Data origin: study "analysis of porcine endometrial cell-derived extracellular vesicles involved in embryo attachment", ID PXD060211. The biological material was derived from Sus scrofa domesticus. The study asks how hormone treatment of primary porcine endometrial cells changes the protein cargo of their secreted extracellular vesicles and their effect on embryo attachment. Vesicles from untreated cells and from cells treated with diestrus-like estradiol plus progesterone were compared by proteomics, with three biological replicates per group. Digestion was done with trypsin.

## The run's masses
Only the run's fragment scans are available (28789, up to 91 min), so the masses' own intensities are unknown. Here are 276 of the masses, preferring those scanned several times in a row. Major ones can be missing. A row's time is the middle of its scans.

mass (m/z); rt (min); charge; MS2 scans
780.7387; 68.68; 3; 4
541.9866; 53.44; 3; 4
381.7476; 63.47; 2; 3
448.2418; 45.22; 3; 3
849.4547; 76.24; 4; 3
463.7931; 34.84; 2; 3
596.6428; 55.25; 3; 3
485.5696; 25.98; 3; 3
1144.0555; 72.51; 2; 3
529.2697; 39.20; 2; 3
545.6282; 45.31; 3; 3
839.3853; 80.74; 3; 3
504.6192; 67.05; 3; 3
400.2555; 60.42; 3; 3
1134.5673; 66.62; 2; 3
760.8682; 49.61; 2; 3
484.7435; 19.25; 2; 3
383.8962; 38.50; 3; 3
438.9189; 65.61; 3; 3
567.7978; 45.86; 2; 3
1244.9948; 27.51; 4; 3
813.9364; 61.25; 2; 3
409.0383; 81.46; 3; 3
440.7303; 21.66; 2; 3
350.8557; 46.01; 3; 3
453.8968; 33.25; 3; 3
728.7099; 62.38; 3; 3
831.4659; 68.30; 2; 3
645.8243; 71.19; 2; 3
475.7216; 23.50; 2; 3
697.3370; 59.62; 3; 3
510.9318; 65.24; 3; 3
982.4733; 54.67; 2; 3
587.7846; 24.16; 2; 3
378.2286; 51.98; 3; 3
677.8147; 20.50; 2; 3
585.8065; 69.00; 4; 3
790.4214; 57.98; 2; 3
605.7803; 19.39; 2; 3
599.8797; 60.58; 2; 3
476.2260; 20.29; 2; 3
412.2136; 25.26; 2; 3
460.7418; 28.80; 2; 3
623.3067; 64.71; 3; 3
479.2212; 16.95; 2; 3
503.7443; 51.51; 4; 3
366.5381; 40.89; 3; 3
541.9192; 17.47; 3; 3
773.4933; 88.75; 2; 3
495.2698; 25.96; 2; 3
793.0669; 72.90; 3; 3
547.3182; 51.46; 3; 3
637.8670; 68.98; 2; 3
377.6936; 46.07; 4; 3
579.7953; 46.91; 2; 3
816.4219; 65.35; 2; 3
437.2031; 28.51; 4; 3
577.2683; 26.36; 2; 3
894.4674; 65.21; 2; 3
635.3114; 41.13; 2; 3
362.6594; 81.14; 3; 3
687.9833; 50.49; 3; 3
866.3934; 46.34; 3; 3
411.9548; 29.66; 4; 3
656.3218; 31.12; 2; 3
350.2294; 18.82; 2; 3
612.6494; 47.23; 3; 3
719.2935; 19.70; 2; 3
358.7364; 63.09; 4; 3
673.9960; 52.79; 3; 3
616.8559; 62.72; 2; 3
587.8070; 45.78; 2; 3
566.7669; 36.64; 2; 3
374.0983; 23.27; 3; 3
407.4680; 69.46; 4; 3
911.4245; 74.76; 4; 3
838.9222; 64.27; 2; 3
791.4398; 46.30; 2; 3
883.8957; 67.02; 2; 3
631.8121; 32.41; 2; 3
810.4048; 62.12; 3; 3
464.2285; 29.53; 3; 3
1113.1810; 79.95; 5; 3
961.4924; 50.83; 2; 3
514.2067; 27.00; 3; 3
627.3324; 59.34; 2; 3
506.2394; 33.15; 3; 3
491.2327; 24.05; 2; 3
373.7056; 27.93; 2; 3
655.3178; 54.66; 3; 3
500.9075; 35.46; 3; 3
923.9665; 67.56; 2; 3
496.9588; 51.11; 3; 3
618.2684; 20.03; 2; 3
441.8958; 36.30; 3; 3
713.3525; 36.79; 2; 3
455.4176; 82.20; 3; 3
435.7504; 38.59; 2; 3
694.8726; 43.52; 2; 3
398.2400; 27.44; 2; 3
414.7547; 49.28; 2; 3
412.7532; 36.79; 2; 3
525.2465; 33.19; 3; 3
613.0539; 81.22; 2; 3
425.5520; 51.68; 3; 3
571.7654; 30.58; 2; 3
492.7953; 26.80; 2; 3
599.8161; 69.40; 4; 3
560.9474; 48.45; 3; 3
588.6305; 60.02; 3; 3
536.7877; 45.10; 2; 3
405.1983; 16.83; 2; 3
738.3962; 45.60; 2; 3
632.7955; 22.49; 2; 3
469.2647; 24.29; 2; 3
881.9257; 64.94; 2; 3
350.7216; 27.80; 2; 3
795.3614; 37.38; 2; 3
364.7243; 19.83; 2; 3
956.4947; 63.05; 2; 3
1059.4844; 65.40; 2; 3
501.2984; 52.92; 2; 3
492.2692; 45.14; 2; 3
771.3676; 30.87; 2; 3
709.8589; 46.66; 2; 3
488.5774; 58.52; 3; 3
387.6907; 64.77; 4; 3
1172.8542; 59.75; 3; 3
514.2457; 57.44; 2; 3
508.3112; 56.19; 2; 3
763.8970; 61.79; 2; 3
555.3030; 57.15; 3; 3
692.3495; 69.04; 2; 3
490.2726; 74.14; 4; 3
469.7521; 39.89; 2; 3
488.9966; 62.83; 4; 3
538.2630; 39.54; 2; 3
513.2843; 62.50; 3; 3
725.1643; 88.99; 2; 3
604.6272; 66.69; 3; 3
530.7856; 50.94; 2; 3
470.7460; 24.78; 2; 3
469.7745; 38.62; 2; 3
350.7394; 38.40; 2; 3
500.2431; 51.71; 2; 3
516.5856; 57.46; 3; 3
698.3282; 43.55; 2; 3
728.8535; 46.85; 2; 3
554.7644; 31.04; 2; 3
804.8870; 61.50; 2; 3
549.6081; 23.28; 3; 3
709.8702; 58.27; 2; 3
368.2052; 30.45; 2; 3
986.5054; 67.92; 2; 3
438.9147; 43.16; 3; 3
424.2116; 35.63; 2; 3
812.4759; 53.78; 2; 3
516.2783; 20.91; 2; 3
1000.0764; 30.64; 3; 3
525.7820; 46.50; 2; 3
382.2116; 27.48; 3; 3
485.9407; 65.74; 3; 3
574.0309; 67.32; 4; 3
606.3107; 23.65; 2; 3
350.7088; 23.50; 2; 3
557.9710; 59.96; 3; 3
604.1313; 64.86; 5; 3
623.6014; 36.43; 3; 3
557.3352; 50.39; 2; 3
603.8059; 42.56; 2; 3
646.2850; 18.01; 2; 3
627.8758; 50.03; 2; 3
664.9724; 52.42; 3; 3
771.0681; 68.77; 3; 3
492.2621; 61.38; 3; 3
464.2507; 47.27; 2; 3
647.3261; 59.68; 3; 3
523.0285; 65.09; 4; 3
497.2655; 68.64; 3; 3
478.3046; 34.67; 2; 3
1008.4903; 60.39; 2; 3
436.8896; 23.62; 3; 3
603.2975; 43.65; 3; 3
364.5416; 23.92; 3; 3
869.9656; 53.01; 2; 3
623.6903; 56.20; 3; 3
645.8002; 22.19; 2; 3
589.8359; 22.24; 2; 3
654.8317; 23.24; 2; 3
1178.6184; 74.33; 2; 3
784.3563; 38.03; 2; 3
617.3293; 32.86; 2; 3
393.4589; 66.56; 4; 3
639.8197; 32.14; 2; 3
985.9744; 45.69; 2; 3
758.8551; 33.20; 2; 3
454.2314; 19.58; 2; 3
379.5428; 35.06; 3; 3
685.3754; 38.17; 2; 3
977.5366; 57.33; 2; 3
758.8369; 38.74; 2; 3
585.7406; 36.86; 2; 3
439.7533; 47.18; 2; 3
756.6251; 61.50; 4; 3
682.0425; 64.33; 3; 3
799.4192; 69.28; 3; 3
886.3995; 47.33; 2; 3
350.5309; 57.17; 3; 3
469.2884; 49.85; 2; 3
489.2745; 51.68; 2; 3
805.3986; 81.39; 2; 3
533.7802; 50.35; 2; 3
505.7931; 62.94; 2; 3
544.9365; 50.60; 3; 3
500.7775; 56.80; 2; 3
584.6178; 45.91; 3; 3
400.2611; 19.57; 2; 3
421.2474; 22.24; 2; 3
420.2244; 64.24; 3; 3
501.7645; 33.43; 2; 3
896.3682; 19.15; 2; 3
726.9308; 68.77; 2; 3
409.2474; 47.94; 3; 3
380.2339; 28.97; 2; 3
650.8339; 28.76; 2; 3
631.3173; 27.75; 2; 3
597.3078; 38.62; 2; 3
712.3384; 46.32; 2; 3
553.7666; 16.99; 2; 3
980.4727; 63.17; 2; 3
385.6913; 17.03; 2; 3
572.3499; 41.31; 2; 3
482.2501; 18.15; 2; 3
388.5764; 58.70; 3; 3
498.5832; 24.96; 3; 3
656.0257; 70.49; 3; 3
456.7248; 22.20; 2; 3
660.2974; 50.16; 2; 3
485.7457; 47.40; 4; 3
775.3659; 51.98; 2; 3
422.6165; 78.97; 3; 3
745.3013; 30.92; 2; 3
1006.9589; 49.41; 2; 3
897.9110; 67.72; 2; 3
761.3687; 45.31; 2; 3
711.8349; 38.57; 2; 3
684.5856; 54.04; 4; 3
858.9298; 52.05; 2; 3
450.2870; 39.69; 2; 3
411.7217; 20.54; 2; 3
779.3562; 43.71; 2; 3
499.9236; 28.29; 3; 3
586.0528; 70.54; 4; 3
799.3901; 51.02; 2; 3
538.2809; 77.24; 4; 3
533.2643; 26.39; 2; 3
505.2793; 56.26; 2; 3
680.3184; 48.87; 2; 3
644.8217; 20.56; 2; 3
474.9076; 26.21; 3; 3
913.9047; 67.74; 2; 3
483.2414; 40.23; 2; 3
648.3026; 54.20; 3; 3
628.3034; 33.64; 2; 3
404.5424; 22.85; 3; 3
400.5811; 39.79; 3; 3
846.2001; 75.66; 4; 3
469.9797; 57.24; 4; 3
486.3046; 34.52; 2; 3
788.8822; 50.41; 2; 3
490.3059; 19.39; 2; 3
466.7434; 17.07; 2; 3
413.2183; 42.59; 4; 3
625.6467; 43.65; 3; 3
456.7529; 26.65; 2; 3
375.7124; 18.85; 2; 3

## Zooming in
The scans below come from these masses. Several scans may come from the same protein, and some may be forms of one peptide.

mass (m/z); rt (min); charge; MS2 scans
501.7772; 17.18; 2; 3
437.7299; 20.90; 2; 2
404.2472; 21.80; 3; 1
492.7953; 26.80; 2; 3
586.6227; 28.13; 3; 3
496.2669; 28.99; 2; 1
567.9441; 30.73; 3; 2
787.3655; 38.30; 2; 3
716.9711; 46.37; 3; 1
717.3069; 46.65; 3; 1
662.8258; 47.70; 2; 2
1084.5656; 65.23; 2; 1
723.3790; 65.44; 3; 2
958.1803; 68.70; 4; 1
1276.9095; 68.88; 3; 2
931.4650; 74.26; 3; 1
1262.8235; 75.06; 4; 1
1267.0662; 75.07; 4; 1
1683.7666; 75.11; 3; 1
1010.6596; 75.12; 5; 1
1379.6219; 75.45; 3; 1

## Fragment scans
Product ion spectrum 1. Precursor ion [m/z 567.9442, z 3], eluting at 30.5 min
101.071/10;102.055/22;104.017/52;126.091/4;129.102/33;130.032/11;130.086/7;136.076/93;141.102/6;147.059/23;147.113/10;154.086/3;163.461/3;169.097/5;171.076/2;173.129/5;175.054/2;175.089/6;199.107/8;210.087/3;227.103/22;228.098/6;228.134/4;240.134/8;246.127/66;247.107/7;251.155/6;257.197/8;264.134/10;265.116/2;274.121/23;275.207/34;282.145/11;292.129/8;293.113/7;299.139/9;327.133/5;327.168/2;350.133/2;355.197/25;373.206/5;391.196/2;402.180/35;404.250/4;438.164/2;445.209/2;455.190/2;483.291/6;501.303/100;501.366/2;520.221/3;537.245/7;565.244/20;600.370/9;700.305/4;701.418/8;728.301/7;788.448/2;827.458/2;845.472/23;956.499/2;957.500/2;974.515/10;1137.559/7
Peak annotations: 147.113 is y1; 275.207 is y2; 404.250 is y3; 501.303 is y4; 251.155 is y4(2+); 600.370 is y5; 701.418 is y6; 788.448 is y7; 845.472 is y8; 974.515 is y9; 274.121 is b2; 402.180 is b3; 565.244 is b4; 728.301 is b5; 129.102 is y1-18; 130.086 is y1-17; 257.197 is y2-18; 483.291 is y4-18; 827.458 is y8-18; 956.499 is y9-18; 147.059 is a1; 246.127 is a2; 537.245 is a4; 199.107 is internal-PE-28; 227.103 is internal-PE; 228.134 is internal-VQ; 264.134 is internal-QY-28; 265.116 is internal-YE-28; 292.129 is internal-QY; 293.113 is internal-YE; 299.139 is internal-YY-28; 327.133 is internal-YY; 350.133 is internal-YEG; 355.197 is internal-PEK; 391.196 is internal-VQY; 455.190 is internal-QYY; 101.071 is immonium Q; 102.055 is immonium E; 136.076 is immonium Y; 957.500 is y9-18 13C
Top candidate: C[+71.0371]VQYYEGSTVPEKK - probable

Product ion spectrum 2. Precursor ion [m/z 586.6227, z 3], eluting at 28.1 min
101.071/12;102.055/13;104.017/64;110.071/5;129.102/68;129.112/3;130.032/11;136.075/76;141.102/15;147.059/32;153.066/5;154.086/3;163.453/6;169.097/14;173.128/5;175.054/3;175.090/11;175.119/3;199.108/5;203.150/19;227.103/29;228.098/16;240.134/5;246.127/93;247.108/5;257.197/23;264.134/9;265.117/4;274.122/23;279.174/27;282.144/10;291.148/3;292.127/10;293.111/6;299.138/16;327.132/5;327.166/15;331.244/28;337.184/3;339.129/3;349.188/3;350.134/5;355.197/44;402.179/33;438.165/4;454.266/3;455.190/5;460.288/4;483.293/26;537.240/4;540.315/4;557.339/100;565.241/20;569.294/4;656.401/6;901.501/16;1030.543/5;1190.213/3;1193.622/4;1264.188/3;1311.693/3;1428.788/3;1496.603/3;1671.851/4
Peak annotations: 557.339 is y4; 279.174 is y4(2+); 656.401 is y5; 901.501 is y8; 1030.543 is y9; 1193.622 is y10; 274.122 is b2; 402.179 is b3; 565.241 is b4; 129.102 is y1-18; 147.059 is a1; 246.127 is a2; 199.108 is internal-PE-28; 227.103 is internal-PE; 264.134 is internal-QY-28; 265.117 is internal-YE-28; 292.127 is internal-QY; 293.111 is internal-YE; 299.138 is internal-YY-28; 327.132 is internal-YY; 350.134 is internal-YEG; 455.190 is internal-QYY; 101.071 is immonium Q; 102.055 is immonium E; 136.075 is immonium Y
Top candidate: C[+71.0371]VQYYEGSTVPEK[+56.0262]K - outside chance

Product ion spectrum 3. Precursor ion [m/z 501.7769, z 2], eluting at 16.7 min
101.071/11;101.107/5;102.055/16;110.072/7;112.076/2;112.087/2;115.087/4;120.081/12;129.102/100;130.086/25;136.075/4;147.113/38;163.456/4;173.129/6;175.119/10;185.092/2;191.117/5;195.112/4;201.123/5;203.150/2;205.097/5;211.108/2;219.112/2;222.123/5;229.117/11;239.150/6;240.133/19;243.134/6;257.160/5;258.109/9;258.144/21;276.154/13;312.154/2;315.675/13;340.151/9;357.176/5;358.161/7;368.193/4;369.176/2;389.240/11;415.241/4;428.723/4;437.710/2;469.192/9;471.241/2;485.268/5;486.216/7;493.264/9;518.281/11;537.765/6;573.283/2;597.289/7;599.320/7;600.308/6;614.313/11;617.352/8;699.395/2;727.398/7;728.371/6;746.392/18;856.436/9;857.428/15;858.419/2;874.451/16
Peak annotations: 147.113 is y1; 276.154 is y2; 389.240 is y3; 518.281 is y4; 617.352 is y5; 746.392 is y6; 874.451 is y7; 257.160 is b2; 485.268 is b4; 614.313 is b5; 727.398 is b6; 856.436 is b7; 428.723 is b7(2+); 129.102 is y1-18; 130.086 is y1-17; 258.144 is y2-18; 857.428 is y7-17; 239.150 is b2-18; 240.133 is b2-17; 368.193 is b3-18; 369.176 is b3-17; 597.289 is b5-17; 101.107 is a1; 493.264 is prec-17(2+); 201.123 is internal-EV-28; 211.108 is internal-EV-18; 229.117 is internal-EV; 243.134 is internal-EI; 258.109 is internal-QE; 340.151 is internal-EVE-18; 357.176 is internal-QEV; 358.161 is internal-EVE; 471.241 is internal-EVEI; 486.216 is internal-QEVE; 101.071 is immonium Q; 102.055 is immonium E
Top candidate: KQEVEIEK - secure

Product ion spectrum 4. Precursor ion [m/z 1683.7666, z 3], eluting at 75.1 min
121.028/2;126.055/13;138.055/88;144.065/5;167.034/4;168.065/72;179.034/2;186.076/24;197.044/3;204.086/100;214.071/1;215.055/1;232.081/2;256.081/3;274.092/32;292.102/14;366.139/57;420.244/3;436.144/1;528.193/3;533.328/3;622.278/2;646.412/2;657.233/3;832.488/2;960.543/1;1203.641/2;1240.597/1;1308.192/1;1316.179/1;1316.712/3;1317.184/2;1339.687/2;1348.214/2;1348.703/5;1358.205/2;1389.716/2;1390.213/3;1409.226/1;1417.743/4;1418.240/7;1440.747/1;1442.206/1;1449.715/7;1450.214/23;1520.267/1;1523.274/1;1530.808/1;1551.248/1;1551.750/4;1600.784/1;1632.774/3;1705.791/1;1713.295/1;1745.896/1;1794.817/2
Peak annotations: 420.244 is y4; 533.328 is y5; 646.412 is y6; 832.488 is y7; 960.543 is y8; 1203.641 is y10; 1316.712 is y11; 622.278 is b5; 138.055 is HexNAc fragment oxonium; 144.065 is HexNAc fragment oxonium; 168.065 is HexNAc-2H2O oxonium; 186.076 is HexNAc-H2O oxonium; 204.086 is HexNAc oxonium; 366.139 is HexHexNAc oxonium; 528.193 is Hex2HexNAc oxonium; 1348.214 is Y0(2+); 1449.715 is Y1(2+); 1551.248 is Y2(2+); 1450.214 is Y1(2+) 13C; 1551.750 is Y2(2+) 13C
Top candidate: M[+15.9949]ISHHNLTSGATLINEQWLLTTAK plus an N-glycan near 2353 Da; its composition is open, taking the precursor as the M+1 isotope peak - probable

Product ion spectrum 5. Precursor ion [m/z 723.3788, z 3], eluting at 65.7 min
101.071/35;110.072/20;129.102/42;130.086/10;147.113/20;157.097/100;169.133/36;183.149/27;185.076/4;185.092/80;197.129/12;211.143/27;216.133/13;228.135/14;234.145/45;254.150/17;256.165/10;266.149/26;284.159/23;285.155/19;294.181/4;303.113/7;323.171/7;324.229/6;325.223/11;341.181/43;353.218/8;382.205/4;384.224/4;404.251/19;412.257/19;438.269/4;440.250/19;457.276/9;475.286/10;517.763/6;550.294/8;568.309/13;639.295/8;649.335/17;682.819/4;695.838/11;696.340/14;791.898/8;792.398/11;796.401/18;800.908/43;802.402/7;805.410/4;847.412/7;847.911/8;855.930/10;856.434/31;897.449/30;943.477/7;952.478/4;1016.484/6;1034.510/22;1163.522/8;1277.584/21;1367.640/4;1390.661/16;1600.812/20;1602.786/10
Peak annotations: 147.113 is y1; 234.145 is y2; 404.251 is y4; 475.286 is y5; 649.335 is y6; 796.401 is y7; 897.449 is y8; 1034.510 is y9; 517.763 is y9(2+); 1277.584 is y11; 639.295 is y11(2+); 1390.661 is y12; 695.838 is y12(2+); 1600.812 is y14; 800.908 is y14(2+); 185.092 is b2; 284.159 is b3; 341.181 is b4; 440.250 is b5; 568.309 is b6; 847.412 is b15(2+); 129.102 is y1-18; 130.086 is y1-17; 216.133 is y2-18; 457.276 is y5-18; 1016.484 is y9-18; 791.898 is y14-18(2+); 792.398 is y14-17(2+); 855.930 is y15-18(2+); 856.434 is y15-17(2+); 266.149 is b3-18; 323.171 is b4-18; 550.294 is b6-18; 157.097 is a2; 256.165 is a3; 412.257 is a5; 169.133 is internal-PV-28; 183.149 is internal-PI-28; 197.129 is internal-PV; 211.143 is internal-PI; 228.135 is internal-VQ; 254.150 is internal-PVG; 285.155 is internal-GVQ; 303.113 is internal-C[+71.0371]AG; 324.229 is internal-PIL; 353.218 is internal-PVGV; 382.205 is internal-GVQP; 384.224 is internal-VGVQ; 438.269 is internal-VQPI; 101.071 is immonium Q; 110.072 is immonium H; 696.340 is y12(2+) 13C; 847.911 is b15(2+) 13C
Top candidate: SPVGVQPILNEHTFC[+71.0371]AGLSK - probable

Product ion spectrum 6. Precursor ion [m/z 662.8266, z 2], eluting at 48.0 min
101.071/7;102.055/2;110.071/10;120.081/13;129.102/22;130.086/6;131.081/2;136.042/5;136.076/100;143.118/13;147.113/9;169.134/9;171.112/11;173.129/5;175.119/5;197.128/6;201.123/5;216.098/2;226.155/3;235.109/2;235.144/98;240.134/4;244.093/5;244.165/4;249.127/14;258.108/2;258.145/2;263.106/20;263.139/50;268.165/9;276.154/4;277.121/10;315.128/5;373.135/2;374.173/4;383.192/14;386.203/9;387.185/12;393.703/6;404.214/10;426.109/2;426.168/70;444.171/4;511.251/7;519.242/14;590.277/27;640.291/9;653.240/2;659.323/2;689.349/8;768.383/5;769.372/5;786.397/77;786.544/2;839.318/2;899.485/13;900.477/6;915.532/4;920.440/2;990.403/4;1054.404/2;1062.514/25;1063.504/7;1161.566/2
Peak annotations: 147.113 is y1; 276.154 is y2; 404.214 is y3; 519.242 is y4; 590.277 is y5; 689.349 is y6; 786.397 is y7; 393.703 is y7(2+); 899.485 is y8; 1062.514 is y9; 263.139 is b2; 426.168 is b3; 129.102 is y1-18; 130.086 is y1-17; 258.145 is y2-18; 386.203 is y3-18; 387.185 is y3-17; 768.383 is y7-18; 769.372 is y7-17; 235.144 is a2; 143.118 is internal-VA-28; 169.134 is internal-PV-28; 171.112 is internal-VA; 197.128 is internal-PV; 216.098 is internal-DQ-28; 235.109 is internal-VM[+31.9898]-28; 244.093 is internal-DQ; 249.127 is internal-M[+31.9898]L-28; 258.108 is internal-QE; 263.106 is internal-VM[+31.9898]; 268.165 is internal-PVA; 277.121 is internal-M[+31.9898]L; 315.128 is internal-ADQ; 373.135 is internal-DQE; 374.173 is internal-M[+31.9898]LP; 383.192 is internal-PVAD; 444.171 is internal-ADQE; 511.251 is internal-PVADQ; 640.291 is internal-PVADQE; 101.071 is immonium Q; 102.055 is immonium E; 136.076 is immonium Y
Top candidate: YVM[+31.9898]LPVADQEK - probable

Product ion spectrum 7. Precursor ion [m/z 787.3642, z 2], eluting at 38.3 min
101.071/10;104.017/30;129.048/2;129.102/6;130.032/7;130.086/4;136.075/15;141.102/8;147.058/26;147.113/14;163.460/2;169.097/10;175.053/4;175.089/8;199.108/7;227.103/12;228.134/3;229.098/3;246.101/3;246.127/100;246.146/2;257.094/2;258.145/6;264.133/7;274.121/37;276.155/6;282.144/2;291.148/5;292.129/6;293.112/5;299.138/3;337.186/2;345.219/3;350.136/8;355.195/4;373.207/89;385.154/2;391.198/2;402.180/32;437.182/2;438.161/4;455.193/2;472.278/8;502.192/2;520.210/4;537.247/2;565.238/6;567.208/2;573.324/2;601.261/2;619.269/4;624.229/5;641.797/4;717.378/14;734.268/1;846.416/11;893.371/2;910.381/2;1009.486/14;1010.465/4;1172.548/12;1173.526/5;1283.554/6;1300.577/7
Against scan 1, this peptide measures about 128.10 Da lighter. Recurring here: scan 1's b2, b3, b4 and y1. Shifted by that mass: that scan's y3 to 276.155 (y2 here), y4 to 373.207 (y3 here), y5 to 472.278 (y4 here), y6 to 573.324 (y5 here), y8 to 717.378 (y7 here).
Peak annotations: 147.113 is y1; 276.155 is y2; 373.207 is y3; 472.278 is y4; 573.324 is y5; 717.378 is y7; 846.416 is y8; 1009.486 is y9; 1172.548 is y10; 274.121 is b2; 402.180 is b3; 565.238 is b4; 129.102 is y1-18; 130.086 is y1-17; 258.145 is y2-18; 355.195 is y3-18; 641.797 is y11-18(2+); 385.154 is b3-17; 147.058 is a1; 246.127 is a2; 537.247 is a4; 199.108 is internal-PE-28; 227.103 is internal-PE; 228.134 is internal-VQ; 264.133 is internal-QY-28; 292.129 is internal-QY; 293.112 is internal-YE; 350.136 is internal-YEG; 391.198 is internal-VQY; 455.193 is internal-QYY; 101.071 is immonium Q; 136.075 is immonium Y
Top candidate: C[+71.0371]VQYYEGSTVPEK - probable

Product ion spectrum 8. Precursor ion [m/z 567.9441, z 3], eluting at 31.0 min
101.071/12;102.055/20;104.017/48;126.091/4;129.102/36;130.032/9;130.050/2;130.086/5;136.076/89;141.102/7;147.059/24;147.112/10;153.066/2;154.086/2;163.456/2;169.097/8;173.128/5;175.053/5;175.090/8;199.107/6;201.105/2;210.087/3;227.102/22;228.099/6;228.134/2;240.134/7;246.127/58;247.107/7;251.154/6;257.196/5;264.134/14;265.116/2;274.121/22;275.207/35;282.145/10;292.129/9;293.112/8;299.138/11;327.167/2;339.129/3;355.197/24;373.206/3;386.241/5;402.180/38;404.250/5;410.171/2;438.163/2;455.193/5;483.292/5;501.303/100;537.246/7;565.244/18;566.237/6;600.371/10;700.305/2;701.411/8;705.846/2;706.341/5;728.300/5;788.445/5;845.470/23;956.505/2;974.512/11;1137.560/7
The same precursor as scan 1. Recurring here: that scan's y3, y4, y4(2+), y5, y6, y7, y8 and y9.
Peak annotations: 147.112 is y1; 275.207 is y2; 404.250 is y3; 501.303 is y4; 251.154 is y4(2+); 600.371 is y5; 701.411 is y6; 788.445 is y7; 845.470 is y8; 974.512 is y9; 274.121 is b2; 402.180 is b3; 565.244 is b4; 728.300 is b5; 129.102 is y1-18; 130.086 is y1-17; 257.196 is y2-18; 386.241 is y3-18; 483.292 is y4-18; 956.505 is y9-18; 705.846 is y12-18(2+); 706.341 is y12-17(2+); 147.059 is a1; 246.127 is a2; 537.246 is a4; 199.107 is internal-PE-28; 227.102 is internal-PE; 228.134 is internal-VQ; 264.134 is internal-QY-28; 265.116 is internal-YE-28; 292.129 is internal-QY; 293.112 is internal-YE; 355.197 is internal-PEK; 455.193 is internal-QYY; 101.071 is immonium Q; 102.055 is immonium E; 136.076 is immonium Y
Top candidate: C[+71.0371]VQYYEGSTVPEKK - probable

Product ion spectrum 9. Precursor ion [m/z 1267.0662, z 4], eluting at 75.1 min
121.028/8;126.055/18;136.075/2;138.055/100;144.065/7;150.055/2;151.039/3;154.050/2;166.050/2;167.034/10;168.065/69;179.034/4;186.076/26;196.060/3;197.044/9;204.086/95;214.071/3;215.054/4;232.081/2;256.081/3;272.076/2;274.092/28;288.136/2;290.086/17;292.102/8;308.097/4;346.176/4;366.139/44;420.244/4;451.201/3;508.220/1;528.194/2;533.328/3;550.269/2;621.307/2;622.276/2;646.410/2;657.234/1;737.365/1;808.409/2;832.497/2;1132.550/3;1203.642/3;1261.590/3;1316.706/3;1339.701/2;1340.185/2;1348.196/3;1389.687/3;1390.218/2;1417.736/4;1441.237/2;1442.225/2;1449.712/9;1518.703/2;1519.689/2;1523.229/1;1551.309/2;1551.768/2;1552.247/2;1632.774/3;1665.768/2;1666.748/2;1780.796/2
Peak annotations: 420.244 is y4; 533.328 is y5; 646.410 is y6; 832.497 is y7; 1203.642 is y10; 1316.706 is y11; 622.276 is b5; 138.055 is HexNAc fragment oxonium; 144.065 is HexNAc fragment oxonium; 168.065 is HexNAc-2H2O oxonium; 186.076 is HexNAc-H2O oxonium; 204.086 is HexNAc oxonium; 274.092 is NeuAc-H2O oxonium; 292.102 is NeuAc oxonium; 366.139 is HexHexNAc oxonium; 528.194 is Hex2HexNAc oxonium; 657.234 is HexHexNAcNeuAc oxonium; 1348.196 is Y0(2+); 1449.712 is Y1(2+)
Top candidate: M[+15.9949]ISHHNLTSGATLINEQWLLTTAK with an N-glycan of about 2368 Da, composition not settled, taking the precursor as the M+2 isotope peak - probable

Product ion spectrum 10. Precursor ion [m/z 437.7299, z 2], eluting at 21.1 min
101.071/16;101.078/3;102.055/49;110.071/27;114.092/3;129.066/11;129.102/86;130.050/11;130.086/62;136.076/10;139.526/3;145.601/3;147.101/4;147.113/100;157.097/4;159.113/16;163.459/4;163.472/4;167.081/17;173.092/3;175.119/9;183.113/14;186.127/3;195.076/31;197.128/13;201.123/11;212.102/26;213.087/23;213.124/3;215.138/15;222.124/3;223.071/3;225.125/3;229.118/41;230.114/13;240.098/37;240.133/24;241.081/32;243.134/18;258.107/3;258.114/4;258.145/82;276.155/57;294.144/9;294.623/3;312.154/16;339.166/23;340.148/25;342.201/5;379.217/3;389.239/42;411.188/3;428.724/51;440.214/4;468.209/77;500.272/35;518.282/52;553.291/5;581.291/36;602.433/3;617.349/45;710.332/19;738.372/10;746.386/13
Compared with scan 3, this peptide measures about 128.09 Da lighter. The peaks in common include scan 3's y1, y2, y3, y4, y5 and y6.
Peak annotations: 147.113 is y1; 276.155 is y2; 389.239 is y3; 518.282 is y4; 617.349 is y5; 746.386 is y6; 258.107 is b2; 129.102 is y1-18; 130.086 is y1-17; 258.145 is y2-18; 500.272 is y4-18; 240.098 is b2-18; 241.081 is b2-17; 339.166 is b3-18; 340.148 is b3-17; 468.209 is b4-18; 581.291 is b5-18; 710.332 is b6-18; 101.071 is a1; 230.114 is a2; 428.724 is prec-18(2+); 201.123 is internal-EV-28; 215.138 is internal-EI-28; 225.125 is internal-EI-18; 229.118 is internal-EV; 243.134 is internal-EI; 342.201 is internal-VEI; 102.055 is immonium E
Top candidate: QEVEIEK - secure

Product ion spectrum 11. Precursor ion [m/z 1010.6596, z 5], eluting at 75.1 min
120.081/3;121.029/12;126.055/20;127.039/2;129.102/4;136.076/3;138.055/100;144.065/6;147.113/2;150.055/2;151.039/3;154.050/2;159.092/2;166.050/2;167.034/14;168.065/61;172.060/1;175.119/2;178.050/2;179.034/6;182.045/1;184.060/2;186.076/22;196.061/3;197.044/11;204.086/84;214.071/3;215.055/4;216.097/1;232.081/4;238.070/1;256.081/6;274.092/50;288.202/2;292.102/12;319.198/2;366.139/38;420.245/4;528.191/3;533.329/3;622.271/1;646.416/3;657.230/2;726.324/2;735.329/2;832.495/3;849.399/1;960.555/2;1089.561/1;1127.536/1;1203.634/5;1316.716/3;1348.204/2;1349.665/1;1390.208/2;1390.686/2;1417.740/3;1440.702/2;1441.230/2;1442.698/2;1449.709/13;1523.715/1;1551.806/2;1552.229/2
Peak annotations: no assignments
Top candidate: unidentified

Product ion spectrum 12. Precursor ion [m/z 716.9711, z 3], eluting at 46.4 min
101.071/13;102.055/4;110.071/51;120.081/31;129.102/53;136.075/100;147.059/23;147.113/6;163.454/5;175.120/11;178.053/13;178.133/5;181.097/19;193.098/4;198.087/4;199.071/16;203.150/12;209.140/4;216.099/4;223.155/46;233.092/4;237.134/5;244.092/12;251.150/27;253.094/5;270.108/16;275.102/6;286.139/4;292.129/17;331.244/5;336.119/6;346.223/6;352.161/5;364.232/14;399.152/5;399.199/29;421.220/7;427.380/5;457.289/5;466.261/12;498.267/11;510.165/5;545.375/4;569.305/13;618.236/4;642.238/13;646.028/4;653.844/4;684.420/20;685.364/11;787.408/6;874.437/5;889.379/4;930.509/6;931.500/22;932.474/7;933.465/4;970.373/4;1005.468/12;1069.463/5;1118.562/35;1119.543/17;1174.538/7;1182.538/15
Peak annotations: 147.113 is y1; 399.199 is y3; 498.267 is y4; 569.305 is y5; 787.408 is y7; 874.437 is y8; 1174.538 is y12; 292.129 is b2; 129.102 is y1-18; 275.102 is b2-17; 198.087 is internal-AGS-18; 216.099 is internal-AGS; 244.092 is internal-GDA; 336.119 is internal-YGD; 352.161 is internal-VHD; 510.165 is internal-C[+71.0371]YGD; 101.071 is immonium Q; 102.055 is immonium E; 110.071 is immonium H; 120.081 is immonium F; 136.075 is immonium Y
Top candidate: YQEDTC[+71.0371]YGDAGSAFAVHDK via the M+1 peak - probable

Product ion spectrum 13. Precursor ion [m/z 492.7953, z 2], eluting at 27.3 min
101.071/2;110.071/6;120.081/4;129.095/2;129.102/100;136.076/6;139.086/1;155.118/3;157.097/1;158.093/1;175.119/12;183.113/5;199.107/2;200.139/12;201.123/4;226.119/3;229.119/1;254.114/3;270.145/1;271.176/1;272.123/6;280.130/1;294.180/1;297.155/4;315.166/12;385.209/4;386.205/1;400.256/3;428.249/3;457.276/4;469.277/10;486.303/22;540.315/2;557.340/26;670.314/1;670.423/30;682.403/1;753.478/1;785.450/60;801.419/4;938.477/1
Peak annotations: 175.119 is y1; 486.303 is y4; 557.340 is y5; 670.423 is y6; 785.450 is y7; 457.276 is y8(2+); 200.139 is b2; 315.166 is b3; 428.249 is b4; 158.093 is y1-17; 271.176 is y2-17; 469.277 is y4-17; 540.315 is y5-17; 183.113 is b2-17; 297.155 is b3-18; 400.256 is a4; 199.107 is internal-PT; 201.123 is internal-DI-28; 229.119 is internal-DI; 270.145 is internal-APT
Top candidate: AKDIAPTLR - secure

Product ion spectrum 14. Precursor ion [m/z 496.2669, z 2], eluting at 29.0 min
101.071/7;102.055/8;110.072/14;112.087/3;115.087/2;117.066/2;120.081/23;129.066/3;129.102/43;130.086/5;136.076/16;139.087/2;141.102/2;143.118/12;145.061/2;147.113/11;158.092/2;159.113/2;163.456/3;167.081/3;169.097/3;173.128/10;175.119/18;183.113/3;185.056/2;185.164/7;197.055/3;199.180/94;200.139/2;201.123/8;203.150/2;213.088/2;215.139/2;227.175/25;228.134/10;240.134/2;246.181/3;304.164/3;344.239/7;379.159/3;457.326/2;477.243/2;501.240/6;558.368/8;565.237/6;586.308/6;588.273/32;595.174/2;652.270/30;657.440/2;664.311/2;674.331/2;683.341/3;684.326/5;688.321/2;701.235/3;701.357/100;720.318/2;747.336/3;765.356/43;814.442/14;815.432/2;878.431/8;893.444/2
Peak annotations: 175.119 is y1; 304.164 is y2; 565.237 is y4; 652.270 is y5; 765.356 is y6; 878.431 is y7; 227.175 is b2; 158.092 is y1-17; 501.240 is y4-64; 588.273 is y5-64; 701.357 is y6-64; 747.336 is y6-18; 814.442 is y7-64; 199.180 is a2; 102.055 is immonium E; 112.087 is immonium R-17
Top candidate: IILSNM[+15.9949]ER - secure

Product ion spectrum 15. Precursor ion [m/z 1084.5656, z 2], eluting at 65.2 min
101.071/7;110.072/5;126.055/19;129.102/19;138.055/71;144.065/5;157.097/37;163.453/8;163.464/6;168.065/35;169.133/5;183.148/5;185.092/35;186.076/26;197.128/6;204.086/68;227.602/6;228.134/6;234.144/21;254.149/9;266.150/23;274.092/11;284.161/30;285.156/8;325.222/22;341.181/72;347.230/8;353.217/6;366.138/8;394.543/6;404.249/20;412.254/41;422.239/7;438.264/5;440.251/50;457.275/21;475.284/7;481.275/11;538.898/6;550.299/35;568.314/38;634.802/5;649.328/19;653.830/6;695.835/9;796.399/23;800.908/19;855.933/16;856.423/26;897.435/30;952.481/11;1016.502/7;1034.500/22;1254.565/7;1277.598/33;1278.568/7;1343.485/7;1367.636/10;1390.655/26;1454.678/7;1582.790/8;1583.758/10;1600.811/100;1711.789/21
The same neutral mass as scan 5, at another charge and at about the same time. The peaks in common include that scan's y7, y8, y9, y11, y12, y12(2+), y14 and y14(2+).
Peak annotations: 234.144 is y2; 347.230 is y3; 404.249 is y4; 475.284 is y5; 649.328 is y6; 796.399 is y7; 897.435 is y8; 1034.500 is y9; 1277.598 is y11; 1390.655 is y12; 695.835 is y12(2+); 1600.811 is y14; 800.908 is y14(2+); 185.092 is b2; 284.161 is b3; 341.181 is b4; 440.251 is b5; 568.314 is b6; 129.102 is y1-18; 457.275 is y5-18; 1016.502 is y9-18; 1582.790 is y14-18; 1583.758 is y14-17; 855.933 is y15-18(2+); 856.423 is y15-17(2+); 266.150 is b3-18; 422.239 is b5-18; 550.299 is b6-18; 157.097 is a2; 412.254 is a5; 169.133 is internal-PV-28; 197.128 is internal-PV; 228.134 is internal-VQ; 254.149 is internal-PVG; 285.156 is internal-GVQ; 353.217 is internal-PVGV; 481.275 is internal-PVGVQ; 101.071 is immonium Q; 110.072 is immonium H
Top candidate: SPVGVQPILNEHTFC[+71.0371]AGLSK - probable

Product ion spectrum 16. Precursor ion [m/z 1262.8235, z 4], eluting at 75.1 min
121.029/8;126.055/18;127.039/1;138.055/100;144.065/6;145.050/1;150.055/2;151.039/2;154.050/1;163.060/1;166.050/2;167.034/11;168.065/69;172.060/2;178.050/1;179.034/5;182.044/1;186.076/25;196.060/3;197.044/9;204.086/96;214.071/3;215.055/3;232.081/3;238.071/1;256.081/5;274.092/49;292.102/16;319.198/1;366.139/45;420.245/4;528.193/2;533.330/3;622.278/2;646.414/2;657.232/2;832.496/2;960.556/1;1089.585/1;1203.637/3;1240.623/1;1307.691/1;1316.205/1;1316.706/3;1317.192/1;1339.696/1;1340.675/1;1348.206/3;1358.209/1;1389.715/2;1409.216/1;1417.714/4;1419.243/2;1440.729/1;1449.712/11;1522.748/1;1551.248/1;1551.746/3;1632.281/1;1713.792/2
Peak annotations: no assignments
Top candidate: unassigned

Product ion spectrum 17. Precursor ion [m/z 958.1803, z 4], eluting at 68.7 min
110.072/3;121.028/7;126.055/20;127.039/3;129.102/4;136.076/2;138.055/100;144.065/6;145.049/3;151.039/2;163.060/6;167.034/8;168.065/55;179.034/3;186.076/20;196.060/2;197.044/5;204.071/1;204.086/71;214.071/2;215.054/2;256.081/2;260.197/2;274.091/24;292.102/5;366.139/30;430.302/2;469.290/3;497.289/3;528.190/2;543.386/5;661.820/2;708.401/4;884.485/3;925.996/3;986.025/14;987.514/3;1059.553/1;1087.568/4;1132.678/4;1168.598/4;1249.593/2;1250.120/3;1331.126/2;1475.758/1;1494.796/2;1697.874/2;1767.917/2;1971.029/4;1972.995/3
Peak annotations: 260.197 is y2; 430.302 is y4; 543.386 is y5; 497.289 is b4; 129.102 is y1-18; 469.290 is a4; 138.055 is HexNAc fragment oxonium; 144.065 is HexNAc fragment oxonium; 168.065 is HexNAc-2H2O oxonium; 186.076 is HexNAc-H2O oxonium; 204.086 is HexNAc oxonium; 366.139 is HexHexNAc oxonium; 528.190 is Hex2HexNAc oxonium; 884.485 is Y0(2+); 986.025 is Y1(2+); 1087.568 is Y2(2+); 1168.598 is Y3(2+); 1249.593 is Y4(2+); 1971.029 is Y1; 110.072 is immonium H
Top candidate: VIFHPDNSTVDIGLIK plus an N-glycan near 2061 Da; its composition is open, taking the precursor as the M+1 isotope peak - probable

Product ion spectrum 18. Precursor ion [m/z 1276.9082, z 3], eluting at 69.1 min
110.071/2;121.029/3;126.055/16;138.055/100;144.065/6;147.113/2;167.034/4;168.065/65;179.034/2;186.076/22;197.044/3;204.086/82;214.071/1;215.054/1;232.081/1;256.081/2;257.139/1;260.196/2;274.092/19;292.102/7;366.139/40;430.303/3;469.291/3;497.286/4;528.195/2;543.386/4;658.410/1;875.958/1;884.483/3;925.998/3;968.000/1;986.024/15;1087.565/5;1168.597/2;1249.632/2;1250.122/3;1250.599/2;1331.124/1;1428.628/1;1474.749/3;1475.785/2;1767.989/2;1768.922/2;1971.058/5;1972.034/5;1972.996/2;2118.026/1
Peak annotations: 147.113 is y1; 260.196 is y2; 430.303 is y4; 543.386 is y5; 658.410 is y6; 497.286 is b4; 469.291 is a4; 138.055 is HexNAc fragment oxonium; 144.065 is HexNAc fragment oxonium; 168.065 is HexNAc-2H2O oxonium; 186.076 is HexNAc-H2O oxonium; 204.086 is HexNAc oxonium; 366.139 is HexHexNAc oxonium; 528.195 is Hex2HexNAc oxonium; 884.483 is Y0(2+); 986.024 is Y1(2+); 1087.565 is Y2(2+); 1168.597 is Y3(2+); 1249.632 is Y4(2+); 1971.058 is Y1; 110.071 is immonium H
Top candidate: VIFHPDNSTVDIGLIK plus an N-glycan near 2061 Da; its composition is open - probable

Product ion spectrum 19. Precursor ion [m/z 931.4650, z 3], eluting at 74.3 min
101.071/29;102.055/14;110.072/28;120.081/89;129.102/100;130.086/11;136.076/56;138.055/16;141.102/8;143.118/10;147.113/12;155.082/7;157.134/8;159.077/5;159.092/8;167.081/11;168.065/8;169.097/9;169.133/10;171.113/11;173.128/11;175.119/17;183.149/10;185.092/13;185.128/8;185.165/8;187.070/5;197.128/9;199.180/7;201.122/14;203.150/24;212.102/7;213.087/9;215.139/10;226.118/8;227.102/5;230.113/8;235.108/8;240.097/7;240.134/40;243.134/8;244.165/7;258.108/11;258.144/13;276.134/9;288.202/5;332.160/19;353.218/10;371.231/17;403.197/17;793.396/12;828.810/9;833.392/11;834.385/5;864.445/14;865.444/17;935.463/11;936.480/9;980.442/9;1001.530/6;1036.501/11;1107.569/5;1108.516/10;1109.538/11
Peak annotations: no assignments
Top candidate: not identified

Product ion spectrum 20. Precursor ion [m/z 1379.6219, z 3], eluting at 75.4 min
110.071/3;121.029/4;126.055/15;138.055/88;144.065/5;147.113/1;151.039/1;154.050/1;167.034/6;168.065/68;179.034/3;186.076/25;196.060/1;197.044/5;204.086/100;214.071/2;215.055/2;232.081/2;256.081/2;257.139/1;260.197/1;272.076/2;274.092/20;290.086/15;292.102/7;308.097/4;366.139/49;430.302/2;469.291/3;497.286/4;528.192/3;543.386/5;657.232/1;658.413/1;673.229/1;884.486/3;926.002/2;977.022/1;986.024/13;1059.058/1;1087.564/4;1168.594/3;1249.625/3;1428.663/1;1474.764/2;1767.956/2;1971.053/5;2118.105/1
Peak annotations: 147.113 is y1; 260.197 is y2; 430.302 is y4; 543.386 is y5; 658.413 is y6; 497.286 is b4; 469.291 is a4; 138.055 is HexNAc fragment oxonium; 144.065 is HexNAc fragment oxonium; 168.065 is HexNAc-2H2O oxonium; 186.076 is HexNAc-H2O oxonium; 204.086 is HexNAc oxonium; 274.092 is NeuAc-H2O oxonium; 292.102 is NeuAc oxonium; 366.139 is HexHexNAc oxonium; 528.192 is Hex2HexNAc oxonium; 657.232 is HexHexNAcNeuAc oxonium; 884.486 is Y0(2+); 986.024 is Y1(2+); 1059.058 is Y1+Fuc(2+); 1087.564 is Y2(2+); 1168.594 is Y3(2+); 1249.625 is Y4(2+); 1767.956 is Y0; 1971.053 is Y1; 110.071 is immonium H
Top candidate: VIFHPDNSTVDIGLIK plus an N-glycan near 2368 Da; its composition is open, taking the precursor as the M+1 isotope peak - probable

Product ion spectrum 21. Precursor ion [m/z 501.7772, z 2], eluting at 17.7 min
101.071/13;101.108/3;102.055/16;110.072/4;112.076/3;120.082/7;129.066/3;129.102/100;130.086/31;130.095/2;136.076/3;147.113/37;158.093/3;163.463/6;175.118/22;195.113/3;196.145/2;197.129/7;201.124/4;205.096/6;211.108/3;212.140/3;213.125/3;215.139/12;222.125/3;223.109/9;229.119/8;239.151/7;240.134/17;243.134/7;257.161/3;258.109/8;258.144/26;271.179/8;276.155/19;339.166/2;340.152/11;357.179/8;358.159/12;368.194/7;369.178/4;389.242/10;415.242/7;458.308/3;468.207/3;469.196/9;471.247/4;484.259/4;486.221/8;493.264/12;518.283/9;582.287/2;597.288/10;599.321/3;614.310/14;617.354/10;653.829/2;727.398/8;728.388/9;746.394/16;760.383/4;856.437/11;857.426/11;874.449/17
Same precursor as scan 3. The peaks in common include that scan's b7, y1, y2, y3, y4, y5, y6 and y7.
Peak annotations: 147.113 is y1; 276.155 is y2; 389.242 is y3; 518.283 is y4; 617.354 is y5; 746.394 is y6; 874.449 is y7; 257.161 is b2; 614.310 is b5; 727.398 is b6; 856.437 is b7; 129.102 is y1-18; 130.086 is y1-17; 258.144 is y2-18; 728.388 is y6-18; 857.426 is y7-17; 239.151 is b2-18; 240.134 is b2-17; 368.194 is b3-18; 369.178 is b3-17; 597.288 is b5-17; 101.108 is a1; 493.264 is prec-17(2+); 201.124 is internal-EV-28; 211.108 is internal-EV-18; 215.139 is internal-EI-28; 229.119 is internal-EV; 243.134 is internal-EI; 258.109 is internal-QE; 339.166 is internal-QEV-18; 340.152 is internal-EVE-18; 357.179 is internal-QEV; 358.159 is internal-EVE; 471.247 is internal-EVEI; 486.221 is internal-QEVE; 101.071 is immonium Q; 102.055 is immonium E
Top candidate: KQEVEIEK - secure

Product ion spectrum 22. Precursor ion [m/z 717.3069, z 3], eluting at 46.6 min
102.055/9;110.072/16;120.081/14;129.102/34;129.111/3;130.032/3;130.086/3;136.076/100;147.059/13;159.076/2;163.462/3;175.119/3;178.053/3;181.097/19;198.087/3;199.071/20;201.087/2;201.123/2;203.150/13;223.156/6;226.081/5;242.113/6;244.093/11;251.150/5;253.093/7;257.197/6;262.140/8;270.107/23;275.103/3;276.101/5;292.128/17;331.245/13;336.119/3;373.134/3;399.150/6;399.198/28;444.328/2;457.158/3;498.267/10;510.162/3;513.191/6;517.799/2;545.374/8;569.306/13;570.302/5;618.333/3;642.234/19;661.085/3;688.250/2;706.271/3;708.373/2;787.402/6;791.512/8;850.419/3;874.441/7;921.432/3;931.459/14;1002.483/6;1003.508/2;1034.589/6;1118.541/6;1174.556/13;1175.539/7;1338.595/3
Peak annotations: 262.140 is y2; 399.198 is y3; 498.267 is y4; 569.306 is y5; 787.402 is y7; 874.441 is y8; 931.459 is y9; 1002.483 is y10; 1174.556 is y12; 292.128 is b2; 129.102 is y1-18; 130.086 is y1-17; 275.103 is b2-17; 159.076 is internal-SA; 244.093 is internal-GDA; 253.093 is internal-HD; 276.101 is internal-TC[+71.0371]; 336.119 is internal-YGD; 373.134 is internal-QED; 510.162 is internal-C[+71.0371]YGD; 102.055 is immonium E; 110.072 is immonium H; 120.081 is immonium F; 136.076 is immonium Y
Top candidate: YQEDTC[+71.0371]YGDAGSAFAVHDK via the M+2 peak - probable

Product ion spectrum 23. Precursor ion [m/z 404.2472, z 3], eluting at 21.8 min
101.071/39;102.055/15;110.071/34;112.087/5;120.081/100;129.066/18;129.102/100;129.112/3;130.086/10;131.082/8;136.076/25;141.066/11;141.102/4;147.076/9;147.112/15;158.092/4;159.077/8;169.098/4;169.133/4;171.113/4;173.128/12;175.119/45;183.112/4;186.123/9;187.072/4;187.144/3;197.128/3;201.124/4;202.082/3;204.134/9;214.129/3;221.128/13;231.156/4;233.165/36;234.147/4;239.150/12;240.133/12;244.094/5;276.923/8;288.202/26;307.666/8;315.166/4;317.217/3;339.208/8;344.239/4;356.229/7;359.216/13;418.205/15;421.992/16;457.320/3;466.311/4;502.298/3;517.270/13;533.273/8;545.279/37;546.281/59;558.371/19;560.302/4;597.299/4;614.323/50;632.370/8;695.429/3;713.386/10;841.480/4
Peak annotations: 175.119 is y1; 418.205 is y3; 517.270 is y4; 614.323 is y5; 307.666 is y5(2+); 713.386 is y6; 841.480 is y7; 158.092 is y1-17; 597.299 is y5-17; 101.071 is immonium Q; 102.055 is immonium E; 112.087 is immonium R-17; 129.112 is immonium R
Top candidate: LKQKVPVNER - secure

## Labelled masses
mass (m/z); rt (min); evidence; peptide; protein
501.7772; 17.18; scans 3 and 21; KQEVEIEK; HP
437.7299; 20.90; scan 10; QEVEIEK; HP
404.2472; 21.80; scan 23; LKQKVPVNER; HP
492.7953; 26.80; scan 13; AKDIAPTLR; HP
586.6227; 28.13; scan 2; C[+71.0371]VQYYEGSTVPEK[+56.0262]K (only a guess); HP, if the peptide is right
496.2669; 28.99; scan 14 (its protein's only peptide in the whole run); IILSNM[+15.9949]ER; IMPA1 (rests on one peptide)
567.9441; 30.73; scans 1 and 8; C[+71.0371]VQYYEGSTVPEKK; HP
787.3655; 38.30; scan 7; C[+71.0371]VQYYEGSTVPEK; HP
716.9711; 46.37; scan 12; YQEDTC[+71.0371]YGDAGSAFAVHDK via the M+1 peak; HP
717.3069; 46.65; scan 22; YQEDTC[+71.0371]YGDAGSAFAVHDK via the M+2 peak; HP
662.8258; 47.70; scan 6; YVM[+31.9898]LPVADQEK; HP
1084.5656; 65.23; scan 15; SPVGVQPILNEHTFC[+71.0371]AGLSK; HP
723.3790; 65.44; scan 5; SPVGVQPILNEHTFC[+71.0371]AGLSK; HP
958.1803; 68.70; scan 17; VIFHPDNSTVDIGLIK with an N-glycan of about 2061 Da, composition not settled, taking the precursor as the M+1 isotope peak; HP
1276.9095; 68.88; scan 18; VIFHPDNSTVDIGLIK, glycosylated (about 2061 Da of glycan, composition uncertain); HP
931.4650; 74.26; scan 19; no label; -
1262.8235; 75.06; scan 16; no label; -
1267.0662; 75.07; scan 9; M[+15.9949]ISHHNLTSGATLINEQWLLTTAK with an N-glycan of about 2368 Da, composition not settled, taking the precursor as the M+2 isotope peak; HP
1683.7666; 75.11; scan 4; M[+15.9949]ISHHNLTSGATLINEQWLLTTAK plus an N-glycan near 2353 Da; its composition is open, taking the precursor as the M+1 isotope peak; HP
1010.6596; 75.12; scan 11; no label; -
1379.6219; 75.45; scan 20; VIFHPDNSTVDIGLIK carrying about 2368 Da of N-glycan of unsettled composition, taking the precursor as the M+1 isotope peak; HP

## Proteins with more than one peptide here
- Scans 1, 3, 4, 5, 6, 7, 8, 9, 10, 12, 13, 15, 17, 18, 20, 21, 22 and 23: 11 peptides of Haptoglobin (HP, Q8SPS7). These scans cover residues 120-143, 155-163, 169-202, 239-263 and 267-305 of its 347 residues. Scan 2 may belong here too.